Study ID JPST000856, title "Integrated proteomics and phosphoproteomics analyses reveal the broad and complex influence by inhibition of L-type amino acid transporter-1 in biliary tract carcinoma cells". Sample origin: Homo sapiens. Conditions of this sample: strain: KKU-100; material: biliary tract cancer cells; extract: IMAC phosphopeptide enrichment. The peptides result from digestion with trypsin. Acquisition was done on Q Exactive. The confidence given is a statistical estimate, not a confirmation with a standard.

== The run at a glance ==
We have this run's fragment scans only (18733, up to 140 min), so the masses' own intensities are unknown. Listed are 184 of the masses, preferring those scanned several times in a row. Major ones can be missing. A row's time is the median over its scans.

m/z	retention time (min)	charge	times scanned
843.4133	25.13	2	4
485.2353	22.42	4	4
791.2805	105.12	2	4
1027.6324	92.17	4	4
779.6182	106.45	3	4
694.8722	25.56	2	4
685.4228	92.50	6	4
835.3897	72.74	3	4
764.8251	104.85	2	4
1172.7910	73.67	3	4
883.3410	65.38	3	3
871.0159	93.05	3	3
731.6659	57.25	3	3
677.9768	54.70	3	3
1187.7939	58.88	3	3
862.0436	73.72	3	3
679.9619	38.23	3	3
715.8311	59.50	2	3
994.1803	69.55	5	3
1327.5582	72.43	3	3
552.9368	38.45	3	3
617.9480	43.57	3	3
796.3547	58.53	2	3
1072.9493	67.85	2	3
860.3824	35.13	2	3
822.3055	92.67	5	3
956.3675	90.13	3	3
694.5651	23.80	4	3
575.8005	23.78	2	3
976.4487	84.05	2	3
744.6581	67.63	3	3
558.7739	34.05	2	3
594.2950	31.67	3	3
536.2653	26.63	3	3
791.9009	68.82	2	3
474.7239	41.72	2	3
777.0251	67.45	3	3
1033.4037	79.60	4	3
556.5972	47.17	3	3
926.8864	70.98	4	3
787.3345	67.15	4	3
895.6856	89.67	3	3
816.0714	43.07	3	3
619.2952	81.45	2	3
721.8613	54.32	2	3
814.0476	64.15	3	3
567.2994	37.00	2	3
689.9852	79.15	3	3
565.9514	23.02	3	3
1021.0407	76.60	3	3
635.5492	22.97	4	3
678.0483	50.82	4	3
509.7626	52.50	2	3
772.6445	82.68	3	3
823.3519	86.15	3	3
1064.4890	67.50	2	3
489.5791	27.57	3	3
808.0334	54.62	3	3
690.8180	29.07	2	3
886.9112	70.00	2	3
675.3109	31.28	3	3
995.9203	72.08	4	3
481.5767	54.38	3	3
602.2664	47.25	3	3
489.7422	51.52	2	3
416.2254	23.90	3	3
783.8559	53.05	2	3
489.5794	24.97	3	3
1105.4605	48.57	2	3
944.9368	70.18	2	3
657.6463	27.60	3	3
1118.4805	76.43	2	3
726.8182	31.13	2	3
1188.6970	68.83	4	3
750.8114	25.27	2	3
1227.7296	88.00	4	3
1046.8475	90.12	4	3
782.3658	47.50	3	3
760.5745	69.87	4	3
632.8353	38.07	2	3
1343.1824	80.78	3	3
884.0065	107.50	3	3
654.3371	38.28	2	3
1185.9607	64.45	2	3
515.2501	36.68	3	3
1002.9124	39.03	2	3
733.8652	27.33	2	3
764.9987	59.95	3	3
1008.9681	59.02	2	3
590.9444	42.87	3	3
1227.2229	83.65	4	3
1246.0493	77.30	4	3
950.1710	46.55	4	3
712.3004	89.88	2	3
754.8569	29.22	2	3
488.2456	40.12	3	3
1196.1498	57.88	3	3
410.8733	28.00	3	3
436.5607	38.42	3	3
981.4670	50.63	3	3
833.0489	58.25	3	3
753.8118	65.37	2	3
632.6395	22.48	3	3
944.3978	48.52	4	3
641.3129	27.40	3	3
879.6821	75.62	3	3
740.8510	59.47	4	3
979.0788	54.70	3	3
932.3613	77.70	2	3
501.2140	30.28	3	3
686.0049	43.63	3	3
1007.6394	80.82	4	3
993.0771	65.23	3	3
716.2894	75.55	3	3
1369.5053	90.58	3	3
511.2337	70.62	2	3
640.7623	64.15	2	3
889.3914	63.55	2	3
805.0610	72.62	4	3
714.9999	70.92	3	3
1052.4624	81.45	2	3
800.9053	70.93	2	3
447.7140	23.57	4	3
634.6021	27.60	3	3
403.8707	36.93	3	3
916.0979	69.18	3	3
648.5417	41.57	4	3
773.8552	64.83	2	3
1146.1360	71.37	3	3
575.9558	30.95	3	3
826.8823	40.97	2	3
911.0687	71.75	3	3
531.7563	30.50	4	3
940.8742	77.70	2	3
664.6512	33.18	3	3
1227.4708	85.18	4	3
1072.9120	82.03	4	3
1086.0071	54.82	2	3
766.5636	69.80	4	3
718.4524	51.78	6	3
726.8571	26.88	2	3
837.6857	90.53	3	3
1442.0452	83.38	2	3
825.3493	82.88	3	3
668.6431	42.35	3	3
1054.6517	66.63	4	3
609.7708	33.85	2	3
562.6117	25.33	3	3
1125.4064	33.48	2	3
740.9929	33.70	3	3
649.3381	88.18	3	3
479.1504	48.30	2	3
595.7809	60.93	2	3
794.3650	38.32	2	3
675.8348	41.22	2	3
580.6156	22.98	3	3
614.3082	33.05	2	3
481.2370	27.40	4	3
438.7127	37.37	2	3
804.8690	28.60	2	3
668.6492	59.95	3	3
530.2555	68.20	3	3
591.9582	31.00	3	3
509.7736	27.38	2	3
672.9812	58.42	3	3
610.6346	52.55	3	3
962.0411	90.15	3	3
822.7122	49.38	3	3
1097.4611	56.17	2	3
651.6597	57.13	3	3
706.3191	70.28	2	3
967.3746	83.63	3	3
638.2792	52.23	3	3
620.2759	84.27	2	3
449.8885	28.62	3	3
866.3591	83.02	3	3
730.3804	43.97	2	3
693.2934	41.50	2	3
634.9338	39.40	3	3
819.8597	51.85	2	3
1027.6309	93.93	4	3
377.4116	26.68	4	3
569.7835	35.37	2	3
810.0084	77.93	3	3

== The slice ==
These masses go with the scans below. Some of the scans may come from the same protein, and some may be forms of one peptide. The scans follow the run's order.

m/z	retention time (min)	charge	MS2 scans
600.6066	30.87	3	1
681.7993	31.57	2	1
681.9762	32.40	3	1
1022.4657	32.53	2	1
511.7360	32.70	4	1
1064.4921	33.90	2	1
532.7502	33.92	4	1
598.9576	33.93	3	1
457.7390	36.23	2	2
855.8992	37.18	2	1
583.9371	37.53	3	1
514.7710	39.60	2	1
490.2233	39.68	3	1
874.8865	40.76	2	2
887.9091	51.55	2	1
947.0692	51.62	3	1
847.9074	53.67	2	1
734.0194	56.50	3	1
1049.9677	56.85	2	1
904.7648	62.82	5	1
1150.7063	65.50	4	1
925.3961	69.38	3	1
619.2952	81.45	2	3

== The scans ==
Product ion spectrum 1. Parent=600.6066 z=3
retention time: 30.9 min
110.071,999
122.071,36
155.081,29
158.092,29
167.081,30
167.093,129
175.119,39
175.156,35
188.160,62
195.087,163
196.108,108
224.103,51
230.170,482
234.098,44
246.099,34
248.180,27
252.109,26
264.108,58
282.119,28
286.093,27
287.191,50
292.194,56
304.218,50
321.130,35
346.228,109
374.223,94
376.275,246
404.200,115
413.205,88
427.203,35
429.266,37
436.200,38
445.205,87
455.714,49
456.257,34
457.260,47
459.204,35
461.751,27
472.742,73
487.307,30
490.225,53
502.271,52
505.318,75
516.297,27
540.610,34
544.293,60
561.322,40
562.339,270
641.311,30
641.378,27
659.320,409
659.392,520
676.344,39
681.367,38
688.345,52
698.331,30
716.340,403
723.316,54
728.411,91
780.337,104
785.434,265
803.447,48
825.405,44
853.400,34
What each peak is: 110.071 -> imm(H), 659.392 -> y(4), 230.170 -> intact tag, 562.339 -> y(3), 785.434 -> y(6)-H3PO4, 376.275 -> y(1), 195.087 -> int GH, 167.093 -> int GH-CO, 346.228 -> a(2), 374.223 -> b(2), 728.411 -> y(5)-H3PO4, 505.318 -> y(2), 544.293 -> b(4)-CH4SO, 287.191 -> b(1), 457.260 -> b(3)-CH4SO, 487.307 -> y(2)-H2O, 155.081 -> int PG, 461.751 -> y(7)-H3PO4++, 641.378 -> y(4)-H2O, 252.109 -> int GHG
Sequence: [TMT6plex]-GSM[Oxidation]SNGHGS[Phospho]PGEK[TMT6plex] at M+1
Match probability: 0.65
Lower-ranked matches: [TMT6plex]-GSM[Oxidation]S[Phospho]N[Deamidated]GHGSPGEK[TMT6plex] (0.05)

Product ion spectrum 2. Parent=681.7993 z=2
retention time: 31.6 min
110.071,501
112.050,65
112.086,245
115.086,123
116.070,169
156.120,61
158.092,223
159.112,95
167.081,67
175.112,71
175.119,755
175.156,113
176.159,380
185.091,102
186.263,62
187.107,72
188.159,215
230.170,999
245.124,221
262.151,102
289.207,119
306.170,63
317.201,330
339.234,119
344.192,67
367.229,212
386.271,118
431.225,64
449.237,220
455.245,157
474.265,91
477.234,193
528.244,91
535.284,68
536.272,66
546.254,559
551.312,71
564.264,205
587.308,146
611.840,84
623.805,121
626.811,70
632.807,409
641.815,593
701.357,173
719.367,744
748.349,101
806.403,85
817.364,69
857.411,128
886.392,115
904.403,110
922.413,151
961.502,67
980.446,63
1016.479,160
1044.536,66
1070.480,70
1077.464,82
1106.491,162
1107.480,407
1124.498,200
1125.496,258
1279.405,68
What each peak is: 230.170 -> intact tag, 175.119 -> y(1), 719.367 -> y(7), 546.254 -> b(3)-H3PO4, 632.807 -> prec-H3PO4++, 317.201 -> b(1), 112.086 -> imm(R-NH3), 158.092 -> y(1)-NH3, 245.124 -> y(2)-NH3, 449.237 -> a(2), 477.234 -> b(2), 701.357 -> y(7)-H2O, 289.207 -> a(1), 904.403 -> b(7)-H3PO4, 262.151 -> y(2), 817.364 -> b(6)-H3PO4, 535.284 -> y(5), 344.192 -> y(3)-NH3, 431.225 -> y(4)-NH3
Sequence: [TMT6plex]-SC[Carbamidomethyl]S[Phospho]PSSSVSR
Match probability: 0.90
Lower-ranked matches: [TMT6plex]-SC[Carbamidomethyl]SPS[Phospho]SSVSR (0.05)
The site of the modification is ambiguous.

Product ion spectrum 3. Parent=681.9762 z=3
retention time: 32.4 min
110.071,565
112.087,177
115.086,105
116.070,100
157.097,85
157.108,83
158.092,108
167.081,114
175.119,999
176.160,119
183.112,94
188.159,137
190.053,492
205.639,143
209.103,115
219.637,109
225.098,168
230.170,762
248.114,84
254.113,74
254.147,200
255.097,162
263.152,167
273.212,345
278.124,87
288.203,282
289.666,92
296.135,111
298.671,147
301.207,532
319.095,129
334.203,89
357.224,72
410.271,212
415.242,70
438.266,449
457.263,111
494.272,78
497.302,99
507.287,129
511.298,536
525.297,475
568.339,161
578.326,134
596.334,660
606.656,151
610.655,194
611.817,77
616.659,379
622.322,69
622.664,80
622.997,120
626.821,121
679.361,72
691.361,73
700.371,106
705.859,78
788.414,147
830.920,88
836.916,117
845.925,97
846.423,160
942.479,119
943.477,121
What each peak is: 175.119 -> y(1), 230.170 -> intact tag, 596.334 -> b(4), 110.071 -> imm(H), 511.298 -> y(5)-H3PO4, 301.207 -> b(1), 525.297 -> b(3), 438.266 -> b(2), 273.212 -> a(1), 288.203 -> y(2), 410.271 -> a(2), 254.147 -> b(3)-H2O++, 112.087 -> imm(R-NH3), 225.098 -> int HS, 263.152 -> b(3)++, 568.339 -> a(4), 298.671 -> b(4)++, 578.326 -> b(4)-H2O, 507.287 -> b(3)-H2O, 296.135 -> y(5)-H2O++, 219.637 -> b(2)++, 158.092 -> y(1)-NH3, 497.302 -> a(3), 289.666 -> b(4)-H2O++, 334.203 -> y(6)-H3PO4++, 157.108 -> y(1)-H2O, 357.224 -> y(3)-H3PO4
Sequence: [TMT6plex]-AHSAPS[Phospho]SGTSSRPGS[Phospho]IR
Match probability: 0.25
Lower-ranked matches: [TMT6plex]-AHSAPSSGTSS[Phospho]RPGS[Phospho]IR (0.20); [TMT6plex]-AHSAPSS[Phospho]GTSSRPGS[Phospho]IR (0.20); [TMT6plex]-AHSAPSSGTS[Phospho]SRPGS[Phospho]IR (0.15)
The site of the modification is ambiguous.

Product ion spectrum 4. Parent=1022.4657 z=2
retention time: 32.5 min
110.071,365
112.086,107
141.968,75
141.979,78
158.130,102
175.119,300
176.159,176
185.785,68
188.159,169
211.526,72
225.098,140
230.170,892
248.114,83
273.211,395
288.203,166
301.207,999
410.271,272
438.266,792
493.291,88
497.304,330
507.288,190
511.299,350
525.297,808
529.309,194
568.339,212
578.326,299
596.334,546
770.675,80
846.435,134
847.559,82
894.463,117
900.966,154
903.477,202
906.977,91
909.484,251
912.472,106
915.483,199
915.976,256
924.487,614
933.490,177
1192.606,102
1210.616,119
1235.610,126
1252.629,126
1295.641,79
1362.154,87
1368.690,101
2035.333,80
What each peak is: 301.207 -> b(1), 230.170 -> intact tag, 525.297 -> b(3), 438.266 -> b(2), 596.334 -> b(4), 273.211 -> a(1), 110.071 -> imm(H), 511.299 -> y(5)-H2O, 497.304 -> a(3), 175.119 -> y(1), 578.326 -> b(4)-H2O, 410.271 -> a(2), 568.339 -> a(4), 529.309 -> y(5), 507.288 -> b(3)-H2O, 288.203 -> y(2), 225.098 -> int HS, 112.086 -> imm(R-NH3)
Sequence: [TMT6plex]-AHSAPS[Phospho]SGTSS[Phospho]RPGSIR
Match probability: 0.15
Lower-ranked matches: [TMT6plex]-AHSAPS[Phospho]SGTSSRPGS[Phospho]IR (0.10); [TMT6plex]-AHSAPS[Phospho]SGTS[Phospho]SRPGSIR (0.10); [TMT6plex]-AHSAPSS[Phospho]GTSS[Phospho]RPGSIR (0.10)
The site of the modification is ambiguous.

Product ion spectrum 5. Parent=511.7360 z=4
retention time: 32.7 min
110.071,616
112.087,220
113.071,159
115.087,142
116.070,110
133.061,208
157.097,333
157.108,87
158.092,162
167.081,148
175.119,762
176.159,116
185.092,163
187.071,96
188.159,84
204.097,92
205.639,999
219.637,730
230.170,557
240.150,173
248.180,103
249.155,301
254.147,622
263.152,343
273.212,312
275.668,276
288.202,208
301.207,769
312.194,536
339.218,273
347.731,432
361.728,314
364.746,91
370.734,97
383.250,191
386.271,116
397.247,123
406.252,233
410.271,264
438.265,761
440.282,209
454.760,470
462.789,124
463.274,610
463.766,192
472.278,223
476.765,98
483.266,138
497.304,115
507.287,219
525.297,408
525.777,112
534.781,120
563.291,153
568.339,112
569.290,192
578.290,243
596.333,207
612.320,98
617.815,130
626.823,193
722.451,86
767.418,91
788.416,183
What each peak is: 301.207 -> b(1), 175.119 -> y(1), 438.265 -> b(2), 219.637 -> b(2)++, 254.147 -> b(3)-H2O++, 110.071 -> imm(H), 230.170 -> intact tag, 525.297 -> b(3), 263.152 -> b(3)++, 273.212 -> a(1), 410.271 -> a(2), 112.087 -> imm(R-NH3), 507.287 -> b(3)-H2O, 288.202 -> y(2), 596.333 -> b(4), 158.092 -> y(1)-NH3, 497.304 -> a(3), 568.339 -> a(4), 157.108 -> y(1)-H2O
Sequence: [TMT6plex]-AHSAPS[Phospho]S[Phospho]GTSSRPGSIR
Match probability: 0.10
Lower-ranked matches: [TMT6plex]-AHSAPSS[Phospho]GTS[Phospho]SRPGSIR (0.10); [TMT6plex]-AHSAPS[Phospho]SGTS[Phospho]SRPGSIR (0.10); [TMT6plex]-AHSAPS[Phospho]SGT[Phospho]SSRPGSIR (0.05)
The site of the modification is ambiguous.

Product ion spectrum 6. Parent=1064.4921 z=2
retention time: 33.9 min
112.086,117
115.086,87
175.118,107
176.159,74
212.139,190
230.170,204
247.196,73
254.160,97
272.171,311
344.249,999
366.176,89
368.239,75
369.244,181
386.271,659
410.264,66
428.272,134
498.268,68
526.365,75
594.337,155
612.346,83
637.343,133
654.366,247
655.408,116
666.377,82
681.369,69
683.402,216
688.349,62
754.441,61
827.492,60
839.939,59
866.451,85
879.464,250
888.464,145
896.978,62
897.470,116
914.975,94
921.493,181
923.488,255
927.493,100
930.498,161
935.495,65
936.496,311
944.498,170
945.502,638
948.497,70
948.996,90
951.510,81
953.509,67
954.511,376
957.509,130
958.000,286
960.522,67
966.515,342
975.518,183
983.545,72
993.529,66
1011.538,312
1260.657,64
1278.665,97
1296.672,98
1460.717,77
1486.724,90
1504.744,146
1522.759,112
What each peak is: 386.271 -> b(1), 1011.538 -> b(8)-H3PO4, 272.171 -> y(2), 654.366 -> y(5), 683.402 -> b(4), 230.170 -> intact tag, 921.493 -> y(8)-H3PO4, 428.272 -> y(3), 637.343 -> y(5)-NH3, 112.086 -> imm(R-NH3), 655.408 -> a(4), 175.118 -> y(1), 254.160 -> y(2)-H2O, 666.377 -> b(4)-NH3, 526.365 -> a(3), 410.264 -> y(3)-H2O, 754.441 -> b(5)
Sequence: [TMT6plex]-RPAEATSS[Phospho]PTS[Phospho]PERPR
Match probability: 0.75
Lower-ranked matches: [TMT6plex]-RPAEATS[Phospho]SPTS[Phospho]PERPR (0.10); [TMT6plex]-RPAEATSS[Phospho]PT[Phospho]SPERPR (0.05); [TMT6plex]-RPAEAT[Phospho]SSPTS[Phospho]PERPR (0.05)
The site of the modification is ambiguous.

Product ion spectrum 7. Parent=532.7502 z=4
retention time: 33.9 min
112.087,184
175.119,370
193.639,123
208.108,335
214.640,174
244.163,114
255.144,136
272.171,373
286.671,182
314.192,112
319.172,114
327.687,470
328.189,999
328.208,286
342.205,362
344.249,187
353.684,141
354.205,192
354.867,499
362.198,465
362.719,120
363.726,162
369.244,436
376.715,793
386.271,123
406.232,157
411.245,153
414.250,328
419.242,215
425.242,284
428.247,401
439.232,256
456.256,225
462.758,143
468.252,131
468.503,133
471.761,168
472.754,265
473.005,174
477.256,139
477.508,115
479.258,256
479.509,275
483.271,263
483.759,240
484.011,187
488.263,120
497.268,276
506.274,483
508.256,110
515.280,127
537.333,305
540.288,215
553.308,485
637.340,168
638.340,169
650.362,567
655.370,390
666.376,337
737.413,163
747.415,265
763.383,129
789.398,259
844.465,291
What each peak is: 506.274 -> b(8)-H3PO4++, 327.687 -> y(5)++, 362.198 -> y(6)-H3PO4++, 428.247 -> b(6)++, 272.171 -> y(2), 175.119 -> y(1), 342.205 -> b(4)++, 666.376 -> b(4)-NH3, 537.333 -> b(3)-NH3, 419.242 -> b(6)-H2O++, 540.288 -> y(4)-NH3, 112.087 -> imm(R-NH3), 214.640 -> y(3)++, 471.761 -> b(7)++, 637.340 -> y(5)-NH3, 737.413 -> b(5)-NH3, 411.245 -> y(3)-NH3, 462.758 -> b(7)-H2O++, 255.144 -> y(2)-NH3, 386.271 -> b(1), 193.639 -> b(1)++, 319.172 -> y(5)-NH3++, 508.256 -> prec-H3PO4++++
Sequence: [TMT6plex]-RPAEATSS[Phospho]PTS[Phospho]PERPR
Match probability: 0.50
Lower-ranked matches: [TMT6plex]-RPAEATS[Phospho]SPTS[Phospho]PERPR (0.25); [TMT6plex]-RPAEAT[Phospho]SSPTS[Phospho]PERPR (0.15)
The site of the modification is ambiguous.

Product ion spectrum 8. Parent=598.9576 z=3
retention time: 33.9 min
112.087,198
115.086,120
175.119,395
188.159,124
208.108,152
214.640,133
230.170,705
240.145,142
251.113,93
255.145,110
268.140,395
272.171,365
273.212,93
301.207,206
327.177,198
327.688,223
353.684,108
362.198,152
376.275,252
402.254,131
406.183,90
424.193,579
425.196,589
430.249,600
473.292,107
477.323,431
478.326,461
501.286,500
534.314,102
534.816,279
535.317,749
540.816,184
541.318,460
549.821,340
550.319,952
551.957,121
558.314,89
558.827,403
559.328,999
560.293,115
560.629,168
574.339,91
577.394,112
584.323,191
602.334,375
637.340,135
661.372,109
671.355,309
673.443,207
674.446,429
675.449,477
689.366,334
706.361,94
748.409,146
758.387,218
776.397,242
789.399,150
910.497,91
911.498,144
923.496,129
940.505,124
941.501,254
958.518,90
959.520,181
What each peak is: 230.170 -> intact tag, 430.249 -> b(2), 501.286 -> b(3), 175.119 -> y(1), 602.334 -> b(4), 272.171 -> y(2), 689.366 -> b(5), 671.355 -> b(5)-H2O, 776.397 -> b(6), 327.688 -> y(5)++, 758.387 -> b(6)-H2O, 301.207 -> b(1), 112.087 -> imm(R-NH3), 584.323 -> b(4)-H2O, 362.198 -> y(6)-H3PO4++, 637.340 -> y(5)-NH3, 214.640 -> y(3)++, 402.254 -> a(2), 255.145 -> y(2)-NH3, 661.372 -> a(5), 473.292 -> a(3), 273.212 -> a(1), 574.339 -> a(4)
Sequence: [TMT6plex]-AEATSSPTS[Phospho]PERPR
Match probability: 0.95

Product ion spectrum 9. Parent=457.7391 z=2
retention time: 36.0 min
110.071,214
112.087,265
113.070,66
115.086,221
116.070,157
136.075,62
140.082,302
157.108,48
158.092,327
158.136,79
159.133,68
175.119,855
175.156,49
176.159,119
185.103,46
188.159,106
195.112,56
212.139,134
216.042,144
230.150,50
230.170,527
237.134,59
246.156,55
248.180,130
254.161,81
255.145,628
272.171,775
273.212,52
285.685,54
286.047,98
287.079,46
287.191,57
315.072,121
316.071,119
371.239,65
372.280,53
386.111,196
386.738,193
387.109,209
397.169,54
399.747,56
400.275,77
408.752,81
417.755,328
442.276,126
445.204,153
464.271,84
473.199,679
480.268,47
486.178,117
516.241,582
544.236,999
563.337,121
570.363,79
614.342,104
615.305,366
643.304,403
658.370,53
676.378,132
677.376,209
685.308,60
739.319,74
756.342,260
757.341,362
What each peak is: none made
Sequence: none found

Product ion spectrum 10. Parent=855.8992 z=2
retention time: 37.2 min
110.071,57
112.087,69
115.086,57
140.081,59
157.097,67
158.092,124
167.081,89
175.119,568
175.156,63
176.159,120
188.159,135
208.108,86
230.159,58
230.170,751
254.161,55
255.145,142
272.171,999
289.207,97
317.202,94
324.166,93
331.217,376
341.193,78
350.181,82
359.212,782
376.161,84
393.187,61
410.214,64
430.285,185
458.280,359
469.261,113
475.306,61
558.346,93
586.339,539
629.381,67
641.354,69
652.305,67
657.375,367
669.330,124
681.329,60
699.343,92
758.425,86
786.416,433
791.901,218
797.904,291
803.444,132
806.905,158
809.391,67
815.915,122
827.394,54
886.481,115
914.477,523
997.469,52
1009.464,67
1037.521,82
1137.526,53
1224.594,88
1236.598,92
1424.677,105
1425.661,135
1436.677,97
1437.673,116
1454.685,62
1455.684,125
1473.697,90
What each peak is: 272.171 -> y(2), 359.212 -> b(1), 230.170 -> intact tag, 175.119 -> y(1), 586.339 -> b(3), 914.477 -> b(6), 786.416 -> b(5), 331.217 -> a(1), 657.375 -> b(4), 458.280 -> b(2), 430.285 -> a(2), 806.905 -> prec-H3PO4++, 255.145 -> y(2)-NH3, 158.092 -> y(1)-NH3, 886.481 -> a(6), 558.346 -> a(3), 699.343 -> y(7)-H3PO4, 758.425 -> a(5), 341.193 -> y(3)-H3PO4, 112.087 -> imm(R-NH3), 629.381 -> a(4), 254.161 -> y(2)-H2O, 827.394 -> y(8)-H3PO4
Sequence: [TMT6plex]-EVQAEQPSSSS[Phospho]PR
Match probability: 0.95

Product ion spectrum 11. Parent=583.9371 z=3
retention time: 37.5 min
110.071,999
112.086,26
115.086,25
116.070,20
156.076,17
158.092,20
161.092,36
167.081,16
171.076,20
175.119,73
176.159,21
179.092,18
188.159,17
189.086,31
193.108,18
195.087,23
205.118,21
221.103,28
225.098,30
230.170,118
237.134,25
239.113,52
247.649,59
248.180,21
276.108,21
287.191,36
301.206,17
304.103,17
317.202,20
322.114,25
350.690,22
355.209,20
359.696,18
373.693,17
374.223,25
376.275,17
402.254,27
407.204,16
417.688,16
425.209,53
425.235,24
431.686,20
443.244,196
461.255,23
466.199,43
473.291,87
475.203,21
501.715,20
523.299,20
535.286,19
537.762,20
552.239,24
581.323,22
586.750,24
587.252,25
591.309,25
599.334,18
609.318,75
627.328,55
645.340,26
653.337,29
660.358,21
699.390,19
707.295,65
What each peak is: 110.071 -> imm(H), 443.244 -> b(3)-H2O, 230.170 -> intact tag, 627.328 -> b(5)-H2O, 425.209 -> y(4)-H2O, 239.113 -> int HT, 466.199 -> b(7)-H2O++, 287.191 -> b(1), 161.092 -> int TS-CO, 189.086 -> int TS, 225.098 -> int SH, 221.103 -> int HT-H2O, 645.340 -> b(5), 237.134 -> int VH, 374.223 -> b(2), 552.239 -> b(9)-H2O++, 461.255 -> b(3), 475.203 -> b(7)++, 205.118 -> y(2), 171.076 -> int TS-H2O, 501.715 -> b(8)-H2O++
Sequence: [TMT6plex]-GSSPSHS[Phospho]ATSVHTSV
Match probability: 0.25
Lower-ranked matches: [TMT6plex]-GSSPSHSATSVHT[Phospho]SV (0.20); [TMT6plex]-GSS[Phospho]PSHSATSVHTSV (0.15); [TMT6plex]-GSSPS[Phospho]HSATSVHTSV (0.10)
The site of the modification is ambiguous.

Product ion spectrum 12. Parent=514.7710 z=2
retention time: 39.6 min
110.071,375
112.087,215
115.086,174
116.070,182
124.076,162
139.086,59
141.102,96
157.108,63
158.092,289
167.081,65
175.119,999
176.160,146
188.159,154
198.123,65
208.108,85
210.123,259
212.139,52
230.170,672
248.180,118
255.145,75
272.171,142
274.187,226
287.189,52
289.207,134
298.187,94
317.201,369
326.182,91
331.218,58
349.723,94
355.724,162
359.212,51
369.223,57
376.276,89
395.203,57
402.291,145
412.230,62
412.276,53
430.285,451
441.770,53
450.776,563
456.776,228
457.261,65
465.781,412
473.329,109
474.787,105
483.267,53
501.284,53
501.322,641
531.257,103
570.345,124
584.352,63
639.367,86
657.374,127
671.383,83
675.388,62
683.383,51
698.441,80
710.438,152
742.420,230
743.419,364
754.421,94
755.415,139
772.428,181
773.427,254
What each peak is: 175.119 -> y(1), 230.170 -> intact tag, 501.322 -> b(3), 430.285 -> b(2), 465.781 -> prec-H3PO4++, 317.201 -> b(1), 158.092 -> y(1)-NH3, 274.187 -> y(2), 112.087 -> imm(R-NH3), 402.291 -> a(2), 289.207 -> a(1), 657.374 -> b(5)-H3PO4, 570.345 -> b(4)-H2O, 473.329 -> a(3), 157.108 -> y(1)-H2O, 412.276 -> b(2)-H2O
Sequence: [TMT6plex]-SIASS[Phospho]VR
Match probability: 0.70
Lower-ranked matches: [TMT6plex]-SIAS[Phospho]SVR (0.30)
The site of the modification is ambiguous.

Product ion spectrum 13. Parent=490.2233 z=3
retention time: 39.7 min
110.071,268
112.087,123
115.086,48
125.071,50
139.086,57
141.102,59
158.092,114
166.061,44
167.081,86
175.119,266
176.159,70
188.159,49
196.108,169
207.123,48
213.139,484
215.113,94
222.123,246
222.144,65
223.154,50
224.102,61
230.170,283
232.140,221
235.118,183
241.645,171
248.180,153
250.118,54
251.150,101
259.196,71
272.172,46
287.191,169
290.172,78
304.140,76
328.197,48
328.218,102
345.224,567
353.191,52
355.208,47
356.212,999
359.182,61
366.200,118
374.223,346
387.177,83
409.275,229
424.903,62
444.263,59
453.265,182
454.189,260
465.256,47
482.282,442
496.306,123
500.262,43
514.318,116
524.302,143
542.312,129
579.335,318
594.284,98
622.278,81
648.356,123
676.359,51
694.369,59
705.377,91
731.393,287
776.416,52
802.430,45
What each peak is: 356.212 -> b(2)-H3PO4, 345.224 -> y(3), 482.282 -> y(4), 579.335 -> y(5), 230.170 -> intact tag, 110.071 -> imm(H), 175.119 -> y(1), 454.189 -> b(2), 232.140 -> y(2), 235.118 -> int PH, 453.265 -> b(3)-H3PO4, 241.645 -> y(4)++, 287.191 -> b(1), 524.302 -> b(4)-H3PO4, 112.087 -> imm(R-NH3), 648.356 -> y(6)-H3PO4, 158.092 -> y(1)-NH3, 251.150 -> int HL, 594.284 -> a(4), 215.113 -> y(2)-NH3, 622.278 -> b(4), 290.172 -> y(5)++, 259.196 -> a(1), 223.154 -> int HL-CO, 328.197 -> y(3)-NH3, 207.123 -> int PH-CO, 465.256 -> y(4)-NH3
Sequence: [TMT6plex]-GS[Phospho]PATS[Phospho]PHLGR
Match probability: 0.98

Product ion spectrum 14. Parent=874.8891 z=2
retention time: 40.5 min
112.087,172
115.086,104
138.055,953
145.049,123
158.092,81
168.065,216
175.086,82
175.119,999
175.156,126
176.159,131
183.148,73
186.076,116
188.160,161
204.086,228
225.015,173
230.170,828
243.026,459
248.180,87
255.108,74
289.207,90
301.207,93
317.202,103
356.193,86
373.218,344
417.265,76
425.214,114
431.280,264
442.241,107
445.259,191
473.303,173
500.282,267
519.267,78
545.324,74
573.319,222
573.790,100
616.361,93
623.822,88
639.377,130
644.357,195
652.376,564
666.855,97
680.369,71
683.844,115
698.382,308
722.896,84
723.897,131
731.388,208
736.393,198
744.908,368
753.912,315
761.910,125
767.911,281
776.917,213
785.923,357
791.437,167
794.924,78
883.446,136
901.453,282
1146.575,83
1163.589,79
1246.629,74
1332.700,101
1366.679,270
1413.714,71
What each peak is: 175.119 -> y(1), 230.170 -> intact tag, 652.376 -> y(6)-H3PO4, 373.218 -> y(3), 901.453 -> b(8)-H3PO4, 573.319 -> b(4), 731.388 -> b(6), 644.357 -> b(5), 445.259 -> b(3), 112.087 -> imm(R-NH3), 442.241 -> y(4)-H3PO4, 317.202 -> b(1), 616.361 -> a(5), 289.207 -> a(1), 356.193 -> y(3)-NH3, 158.092 -> y(1)-NH3, 417.265 -> a(3), 545.324 -> a(4)
Sequence: [TMT6plex]-SGAQASST[Phospho]PLS[Phospho]PTR
Match probability: 0.75
Lower-ranked matches: [TMT6plex]-SGAQASS[Phospho]TPLS[Phospho]PTR (0.15)
The site of the modification is ambiguous.

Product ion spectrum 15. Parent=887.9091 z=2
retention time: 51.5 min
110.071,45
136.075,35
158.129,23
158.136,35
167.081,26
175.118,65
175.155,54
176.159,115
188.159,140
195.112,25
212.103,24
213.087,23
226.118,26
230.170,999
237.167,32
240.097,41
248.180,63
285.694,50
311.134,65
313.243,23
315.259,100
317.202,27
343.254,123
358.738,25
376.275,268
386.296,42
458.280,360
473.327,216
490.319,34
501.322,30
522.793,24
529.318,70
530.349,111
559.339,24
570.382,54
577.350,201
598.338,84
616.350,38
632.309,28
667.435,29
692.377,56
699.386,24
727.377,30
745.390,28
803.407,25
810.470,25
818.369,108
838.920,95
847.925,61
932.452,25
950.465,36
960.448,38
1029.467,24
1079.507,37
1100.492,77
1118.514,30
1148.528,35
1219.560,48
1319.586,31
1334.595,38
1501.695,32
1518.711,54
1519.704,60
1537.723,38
What each peak is: 230.170 -> intact tag, 458.280 -> b(2), 376.275 -> y(1), 577.350 -> y(3), 343.254 -> b(1), 315.259 -> a(1), 838.920 -> prec-H3PO4++, 598.338 -> b(4)-H3PO4, 1100.492 -> b(8)-H3PO4, 529.318 -> b(3), 692.377 -> y(4), 1219.560 -> y(9)-H3PO4, 1334.595 -> y(10)-H3PO4, 1079.507 -> y(7), 950.465 -> y(6), 1148.528 -> y(8)-H3PO4, 490.319 -> y(2), 501.322 -> a(3), 727.377 -> b(5)-H3PO4, 803.407 -> y(5)-H2O, 932.452 -> y(6)-H2O, 559.339 -> y(3)-H2O
Sequence: [TMT6plex]-LDAS[Phospho]EEEDSNK[TMT6plex]
Match probability: 0.99

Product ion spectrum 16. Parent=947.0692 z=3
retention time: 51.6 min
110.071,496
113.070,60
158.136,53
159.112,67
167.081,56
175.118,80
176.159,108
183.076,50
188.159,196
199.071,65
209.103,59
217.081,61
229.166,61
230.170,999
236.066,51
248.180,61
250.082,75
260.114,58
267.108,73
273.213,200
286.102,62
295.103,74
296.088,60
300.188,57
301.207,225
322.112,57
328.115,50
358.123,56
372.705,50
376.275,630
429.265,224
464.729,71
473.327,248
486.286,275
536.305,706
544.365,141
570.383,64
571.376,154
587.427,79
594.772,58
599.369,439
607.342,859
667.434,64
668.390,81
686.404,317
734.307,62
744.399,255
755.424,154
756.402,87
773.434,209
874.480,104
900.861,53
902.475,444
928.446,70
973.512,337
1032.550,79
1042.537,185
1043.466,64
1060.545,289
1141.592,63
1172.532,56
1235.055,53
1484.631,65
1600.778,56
What each peak is: 230.170 -> intact tag, 607.342 -> y(3), 536.305 -> y(2), 376.275 -> y(1), 110.071 -> imm(H), 902.475 -> b(7), 599.369 -> b(4), 973.512 -> b(8), 686.404 -> b(5), 1060.545 -> b(9), 486.286 -> b(3), 744.399 -> y(4), 301.207 -> b(1), 429.265 -> b(2), 773.434 -> b(6), 273.213 -> a(1), 1042.537 -> b(9)-H2O, 755.424 -> b(6)-H2O, 571.376 -> a(4), 874.480 -> a(7), 756.402 -> b(6)-NH3, 668.390 -> b(5)-H2O, 1032.550 -> a(9), 464.729 -> y(6)-H3PO4++, 928.446 -> y(6)-H3PO4, 199.071 -> int SE-H2O, 1043.466 -> y(7)-H3PO4, 1141.592 -> b(10)-H2O, 217.081 -> int SE, 209.103 -> int HA, 372.705 -> y(4)++
Sequence: [TMT6plex]-AQGLSSEASVES[Phospho]NEDS[Phospho]DHAC[Carbamidomethyl]K[TMT6plex]
Match probability: 0.95

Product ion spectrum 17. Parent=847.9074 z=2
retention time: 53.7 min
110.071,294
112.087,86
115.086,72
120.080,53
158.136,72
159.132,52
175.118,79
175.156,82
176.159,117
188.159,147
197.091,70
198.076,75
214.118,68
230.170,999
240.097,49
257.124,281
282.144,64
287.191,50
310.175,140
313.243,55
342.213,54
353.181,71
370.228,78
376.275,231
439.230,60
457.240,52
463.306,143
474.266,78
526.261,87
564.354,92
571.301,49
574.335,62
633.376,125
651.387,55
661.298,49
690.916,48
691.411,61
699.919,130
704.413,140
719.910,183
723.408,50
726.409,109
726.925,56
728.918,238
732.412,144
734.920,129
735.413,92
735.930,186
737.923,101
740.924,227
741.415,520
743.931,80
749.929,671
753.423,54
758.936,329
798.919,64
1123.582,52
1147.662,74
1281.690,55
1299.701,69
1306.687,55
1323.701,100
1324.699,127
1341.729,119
What each peak is: none made
Sequence: no confident match

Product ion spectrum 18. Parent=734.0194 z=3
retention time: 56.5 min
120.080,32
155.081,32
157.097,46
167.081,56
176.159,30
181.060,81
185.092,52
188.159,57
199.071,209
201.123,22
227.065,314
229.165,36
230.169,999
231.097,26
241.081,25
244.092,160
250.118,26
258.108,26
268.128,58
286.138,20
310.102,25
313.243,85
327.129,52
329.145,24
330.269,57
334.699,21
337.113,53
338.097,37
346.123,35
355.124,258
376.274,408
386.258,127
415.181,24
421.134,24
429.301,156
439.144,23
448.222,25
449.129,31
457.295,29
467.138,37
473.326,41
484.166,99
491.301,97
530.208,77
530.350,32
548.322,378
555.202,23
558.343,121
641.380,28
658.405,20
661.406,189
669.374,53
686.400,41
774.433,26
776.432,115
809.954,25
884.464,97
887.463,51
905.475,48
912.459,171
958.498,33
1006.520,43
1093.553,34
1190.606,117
What each peak is: 230.169 -> intact tag, 376.274 -> y(1), 548.322 -> y(3), 227.065 -> b(2)-H3PO4, 355.124 -> b(3)-H3PO4, 661.406 -> y(4), 912.459 -> b(6)-H3PO4, 244.092 -> int DQ, 429.301 -> int AK[TMT6plex], 558.343 -> int EAK[TMT6plex], 1190.606 -> y(9), 776.432 -> y(5), 484.166 -> b(4)-H3PO4, 491.301 -> y(2), 530.208 -> int PSTED, 268.128 -> int PST-H2O, 167.081 -> int PS-H2O, 185.092 -> int PS, 887.463 -> y(6)-H2O, 905.475 -> y(6), 157.097 -> int PS-CO, 1006.520 -> y(7), 686.400 -> int QEAK[TMT6plex], 346.123 -> int TED, 1093.553 -> y(8), 258.108 -> int QE, 774.433 -> y(10)++, 231.097 -> int TE, 809.954 -> y(11)++, 415.181 -> int PSTE, 329.145 -> int QEA, 555.202 -> b(5)-H3PO4, 286.138 -> int PST
Sequence: [Acetyl]-S[Phospho]DQEAK[TMT6plex]PSTEDLGDK[TMT6plex]
Match probability: 0.99

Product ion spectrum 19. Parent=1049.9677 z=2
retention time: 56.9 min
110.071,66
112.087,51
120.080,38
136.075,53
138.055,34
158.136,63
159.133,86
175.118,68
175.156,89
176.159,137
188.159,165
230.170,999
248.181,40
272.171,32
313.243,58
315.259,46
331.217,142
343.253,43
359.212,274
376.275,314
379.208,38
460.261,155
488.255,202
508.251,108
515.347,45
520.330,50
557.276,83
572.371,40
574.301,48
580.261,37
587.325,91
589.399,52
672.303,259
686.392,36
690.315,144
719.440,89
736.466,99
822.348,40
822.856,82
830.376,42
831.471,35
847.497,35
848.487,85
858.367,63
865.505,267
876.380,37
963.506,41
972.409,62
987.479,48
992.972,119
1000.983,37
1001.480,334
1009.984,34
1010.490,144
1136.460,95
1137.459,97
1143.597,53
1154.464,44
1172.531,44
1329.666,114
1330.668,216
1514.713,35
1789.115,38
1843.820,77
What each peak is: 230.170 -> intact tag, 376.275 -> y(1), 359.212 -> b(1), 865.505 -> y(5), 672.303 -> b(4)-H3PO4, 488.255 -> b(2), 460.261 -> a(2), 331.217 -> a(1), 1329.666 -> y(9), 736.466 -> y(4), 1137.459 -> b(8)-H3PO4 iso1, 1136.460 -> b(8)-H3PO4, 719.440 -> y(4)-NH3, 848.487 -> y(5)-NH3, 557.276 -> b(3)-H3PO4, 858.367 -> b(6)-H3PO4, 136.075 -> imm(Y), 1143.597 -> y(7), 589.399 -> y(3), 112.087 -> imm(R-NH3), 515.347 -> y(2)-NH3, 963.506 -> y(6)-NH3, 572.371 -> y(3)-NH3, 120.080 -> imm(F), 1000.983 -> prec-H3PO4++, 847.497 -> y(5)-H2O
Sequence: [TMT6plex]-EES[Phospho]DGEYDEFGRK[TMT6plex]
Match probability: 0.99

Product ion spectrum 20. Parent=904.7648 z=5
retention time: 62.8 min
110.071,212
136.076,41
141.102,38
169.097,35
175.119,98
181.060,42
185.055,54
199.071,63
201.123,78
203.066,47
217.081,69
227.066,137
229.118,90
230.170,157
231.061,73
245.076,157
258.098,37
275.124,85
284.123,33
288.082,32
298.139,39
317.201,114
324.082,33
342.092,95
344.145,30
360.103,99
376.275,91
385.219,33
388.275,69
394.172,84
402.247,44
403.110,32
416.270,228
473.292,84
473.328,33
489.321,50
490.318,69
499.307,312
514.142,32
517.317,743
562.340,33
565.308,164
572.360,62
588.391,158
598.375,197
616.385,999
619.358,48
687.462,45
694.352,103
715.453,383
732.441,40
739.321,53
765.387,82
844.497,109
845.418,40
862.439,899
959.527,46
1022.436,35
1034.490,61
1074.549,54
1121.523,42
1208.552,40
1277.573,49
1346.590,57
What each peak is: 616.385 -> b(4), 862.439 -> y(7), 517.317 -> b(3), 715.453 -> b(5), 499.307 -> b(3)-H2O, 416.270 -> b(2), 110.071 -> imm(H), 598.375 -> b(4)-H2O, 565.308 -> y(4), 588.391 -> a(4), 230.170 -> intact tag, 245.076 -> int ED, 227.066 -> int ED-H2O, 317.201 -> b(1), 844.497 -> b(6), 694.352 -> y(5), 360.103 -> int EDD, 175.119 -> y(1), 342.092 -> int EDD-H2O, 229.118 -> int VE, 275.124 -> int HH, 765.387 -> y(6), 201.123 -> int VT, 231.061 -> int DD, 388.275 -> a(2), 217.081 -> int ED-CO, 1034.490 -> y(9), 1074.549 -> b(8), 489.321 -> a(3), 1277.573 -> y(12)-H3PO4, 203.066 -> int DD-CO, 959.527 -> b(7), 687.462 -> a(5), 402.247 -> y(3), 1121.523 -> y(10), 136.076 -> imm(Y), 845.418 -> y(7)-NH3, 1208.552 -> y(11), 298.139 -> int PAE, 141.102 -> int PA-CO, 169.097 -> int PA, 284.123 -> int DPA, 385.219 -> y(3)-NH3, 403.110 -> int DGDD, 288.082 -> int DGD, 344.145 -> int VED
Sequence: [TMT6plex]-SVTVVEDDEDEDGDDLLHHHHGS[Phospho]HC[Carbamidomethyl]S[Phospho]SSGDPAEYNLR
Match probability: 0.75
Lower-ranked matches: [TMT6plex]-SVTVVEDDEDEDGDDLLHHHHGS[Phospho]HC[Carbamidomethyl]SS[Phospho]SGDPAEYNLR (0.10)
The site of the modification is ambiguous.

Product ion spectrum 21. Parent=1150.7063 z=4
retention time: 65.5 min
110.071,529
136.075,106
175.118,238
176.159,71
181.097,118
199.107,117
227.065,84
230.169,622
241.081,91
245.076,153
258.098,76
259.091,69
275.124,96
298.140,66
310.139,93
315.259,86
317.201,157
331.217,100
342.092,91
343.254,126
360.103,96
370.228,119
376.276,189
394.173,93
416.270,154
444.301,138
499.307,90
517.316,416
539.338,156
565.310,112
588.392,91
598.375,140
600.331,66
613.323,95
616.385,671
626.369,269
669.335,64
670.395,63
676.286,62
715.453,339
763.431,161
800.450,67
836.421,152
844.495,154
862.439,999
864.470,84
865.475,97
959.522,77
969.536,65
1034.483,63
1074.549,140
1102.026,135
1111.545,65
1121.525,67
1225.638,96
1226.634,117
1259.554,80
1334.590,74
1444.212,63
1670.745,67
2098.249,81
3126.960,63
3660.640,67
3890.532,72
What each peak is: 862.439 -> y(7), 616.385 -> b(4), 230.169 -> intact tag, 110.071 -> imm(H), 517.316 -> b(3), 715.453 -> b(5), 175.118 -> y(1), 317.201 -> b(1), 416.270 -> b(2), 844.495 -> b(6), 245.076 -> int ED, 598.375 -> b(4)-H2O, 1074.549 -> b(8), 565.310 -> y(4), 136.075 -> imm(Y), 275.124 -> int HH, 360.103 -> int EDD, 342.092 -> int EDD-H2O, 588.392 -> a(4), 499.307 -> b(3)-H2O, 227.065 -> int ED-H2O, 959.522 -> b(7), 1121.525 -> y(10), 298.140 -> int PAE, 1034.483 -> y(9)
Sequence: [TMT6plex]-SVTVVEDDEDEDGDDLLHHHHGS[Phospho]HC[Carbamidomethyl]S[Phospho]S[Phospho]SGDPAEYNLR
Match probability: 0.60
Lower-ranked matches: [TMT6plex]-SVTVVEDDEDEDGDDLLHHHHGSHC[Carbamidomethyl]S[Phospho]S[Phospho]S[Phospho]GDPAEYNLR (0.05); [TMT6plex]-SVTVVEDDEDEDGDDLLHHHHGS[Phospho]HC[Carbamidomethyl]S[Phospho]SS[Phospho]GDPAEYNLR (0.05)
The site of the modification is ambiguous.

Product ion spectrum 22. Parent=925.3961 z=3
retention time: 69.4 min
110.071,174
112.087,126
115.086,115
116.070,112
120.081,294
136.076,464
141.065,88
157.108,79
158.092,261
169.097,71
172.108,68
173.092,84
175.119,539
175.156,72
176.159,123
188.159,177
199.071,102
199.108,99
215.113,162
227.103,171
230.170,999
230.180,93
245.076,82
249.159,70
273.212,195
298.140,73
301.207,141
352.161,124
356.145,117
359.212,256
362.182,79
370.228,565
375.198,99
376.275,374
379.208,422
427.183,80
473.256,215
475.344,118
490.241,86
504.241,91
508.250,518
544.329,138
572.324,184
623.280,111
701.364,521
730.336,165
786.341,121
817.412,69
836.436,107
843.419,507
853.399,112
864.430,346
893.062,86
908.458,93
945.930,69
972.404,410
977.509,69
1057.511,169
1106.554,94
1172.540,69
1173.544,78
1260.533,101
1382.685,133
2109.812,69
What each peak is: 230.170 -> intact tag, 175.119 -> y(1), 701.364 -> b(4), 508.250 -> y(4), 136.076 -> imm(Y), 379.208 -> y(3), 972.404 -> y(8), 864.430 -> b(5), 120.081 -> imm(F), 158.092 -> y(1)-NH3, 359.212 -> b(1), 473.256 -> b(2), 572.324 -> b(3), 215.113 -> y(2)-NH3, 544.329 -> a(3), 112.087 -> imm(R-NH3), 786.341 -> y(6), 623.280 -> y(5), 836.436 -> a(5), 1106.554 -> b(7), 490.241 -> y(4)-H2O, 245.076 -> int DE, 362.182 -> y(3)-NH3, 157.108 -> y(1)-H2O, 945.930 -> b(14)-H3PO4++, 977.509 -> b(6)
Sequence: [TMT6plex]-ENVEYIEREES[Phospho]DGEYDEFGR
Match probability: 0.99

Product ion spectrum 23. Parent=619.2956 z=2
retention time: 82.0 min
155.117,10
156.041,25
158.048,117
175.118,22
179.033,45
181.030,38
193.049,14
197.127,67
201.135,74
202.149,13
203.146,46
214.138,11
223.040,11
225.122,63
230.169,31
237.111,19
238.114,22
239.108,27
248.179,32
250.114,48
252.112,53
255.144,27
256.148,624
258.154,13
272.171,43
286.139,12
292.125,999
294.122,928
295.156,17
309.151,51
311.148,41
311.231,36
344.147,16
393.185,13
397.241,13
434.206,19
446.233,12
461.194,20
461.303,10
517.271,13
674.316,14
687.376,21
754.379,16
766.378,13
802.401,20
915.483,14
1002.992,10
What each peak is: 225.122 -> b(2)-H3PO4, 272.171 -> y(2), 255.144 -> y(2)-NH3, 175.118 -> y(1), 687.376 -> y(7), 802.401 -> y(8), 915.483 -> y(9), 517.271 -> y(5), 446.233 -> y(4)
Sequence: [Acetyl]-S[Phospho]LLDGLASSPR
Match probability: 0.90

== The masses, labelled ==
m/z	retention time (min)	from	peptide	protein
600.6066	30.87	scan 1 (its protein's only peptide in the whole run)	[TMT6plex]-GSM[Oxidation]SNGHGS[Phospho]PGEK[TMT6plex] at M+1 (uncertain)	NAB2, if the peptide is right (rests on one peptide)
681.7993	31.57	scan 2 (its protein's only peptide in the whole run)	[TMT6plex]-SC[Carbamidomethyl]S[Phospho]PSSSVSR (site uncertain)	CSRNP1 (rests on one peptide)
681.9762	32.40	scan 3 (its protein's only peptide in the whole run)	[TMT6plex]-AHSAPS[Phospho]SGTSSRPGS[Phospho]IR (site uncertain)	KIFC3 (rests on one peptide)
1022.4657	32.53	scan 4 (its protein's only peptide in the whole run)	[TMT6plex]-AHSAPS[Phospho]SGTSS[Phospho]RPGSIR (only a guess)	KIFC3, if the peptide is right (rests on one peptide)
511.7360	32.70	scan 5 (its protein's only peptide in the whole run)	[TMT6plex]-AHSAPS[Phospho]S[Phospho]GTSSRPGSIR (only a guess)	KIFC3, if the peptide is right (rests on one peptide)
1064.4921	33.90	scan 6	[TMT6plex]-RPAEATSS[Phospho]PTS[Phospho]PERPR (site uncertain)	MMTAG2
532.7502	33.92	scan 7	[TMT6plex]-RPAEATSS[Phospho]PTS[Phospho]PERPR (site uncertain)	MMTAG2
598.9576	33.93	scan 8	[TMT6plex]-AEATSSPTS[Phospho]PERPR	MMTAG2
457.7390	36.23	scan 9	no label	-
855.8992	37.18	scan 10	[TMT6plex]-EVQAEQPSSSS[Phospho]PR	RBMX2
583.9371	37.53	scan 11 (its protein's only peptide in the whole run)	[TMT6plex]-GSSPSHS[Phospho]ATSVHTSV (only a guess)	MTMR1, if the peptide is right (rests on one peptide)
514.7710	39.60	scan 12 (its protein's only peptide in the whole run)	[TMT6plex]-SIASS[Phospho]VR (site uncertain)	KRI1 (rests on one peptide)
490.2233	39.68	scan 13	[TMT6plex]-GS[Phospho]PATS[Phospho]PHLGR	RIN1
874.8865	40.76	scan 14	[TMT6plex]-SGAQASST[Phospho]PLS[Phospho]PTR (site uncertain)	LMNA
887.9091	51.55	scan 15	[TMT6plex]-LDAS[Phospho]EEEDSNK[TMT6plex]	ZRANB2
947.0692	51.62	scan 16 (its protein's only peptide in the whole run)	[TMT6plex]-AQGLSSEASVES[Phospho]NEDS[Phospho]DHAC[Carbamidomethyl]K[TMT6plex]	ANKS3 (rests on one peptide)
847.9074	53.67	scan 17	no label	-
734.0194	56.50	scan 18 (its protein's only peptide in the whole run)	[Acetyl]-S[Phospho]DQEAK[TMT6plex]PSTEDLGDK[TMT6plex]	SUMO1 (rests on one peptide)
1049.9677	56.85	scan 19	[TMT6plex]-EES[Phospho]DGEYDEFGRK[TMT6plex]	ZRANB2
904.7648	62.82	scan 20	[TMT6plex]-SVTVVEDDEDEDGDDLLHHHHGS[Phospho]HC[Carbamidomethyl]S[Phospho]SSGDPAEYNLR (site uncertain)	LMNA
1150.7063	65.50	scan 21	[TMT6plex]-SVTVVEDDEDEDGDDLLHHHHGS[Phospho]HC[Carbamidomethyl]S[Phospho]S[Phospho]SGDPAEYNLR (uncertain)	LMNA, if the peptide is right
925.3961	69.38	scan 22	[TMT6plex]-ENVEYIEREES[Phospho]DGEYDEFGR	ZRANB2
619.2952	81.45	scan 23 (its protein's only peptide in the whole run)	[Acetyl]-S[Phospho]LLDGLASSPR	TBRG1 (rests on one peptide)

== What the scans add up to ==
- Scans 6, 7 and 8: 2 peptides of Multiple myeloma tumor-associated protein 2 (MMTAG2, Q9BU76). These scans cover residues 210-225 of its 263 residues.
- Scans 14 and 20: 2 peptides of Prelamin-A/C (LMNA, P02545). These scans cover residues 12-25 and 546-582 of its 664 residues. Scan 21 may belong here too.
- Scans 15, 19 and 22: 3 peptides of Zinc finger Ran-binding domain-containing protein 2 (ZRANB2, O95218). These scans cover residues 110-130 and 185-195 of its 330 residues.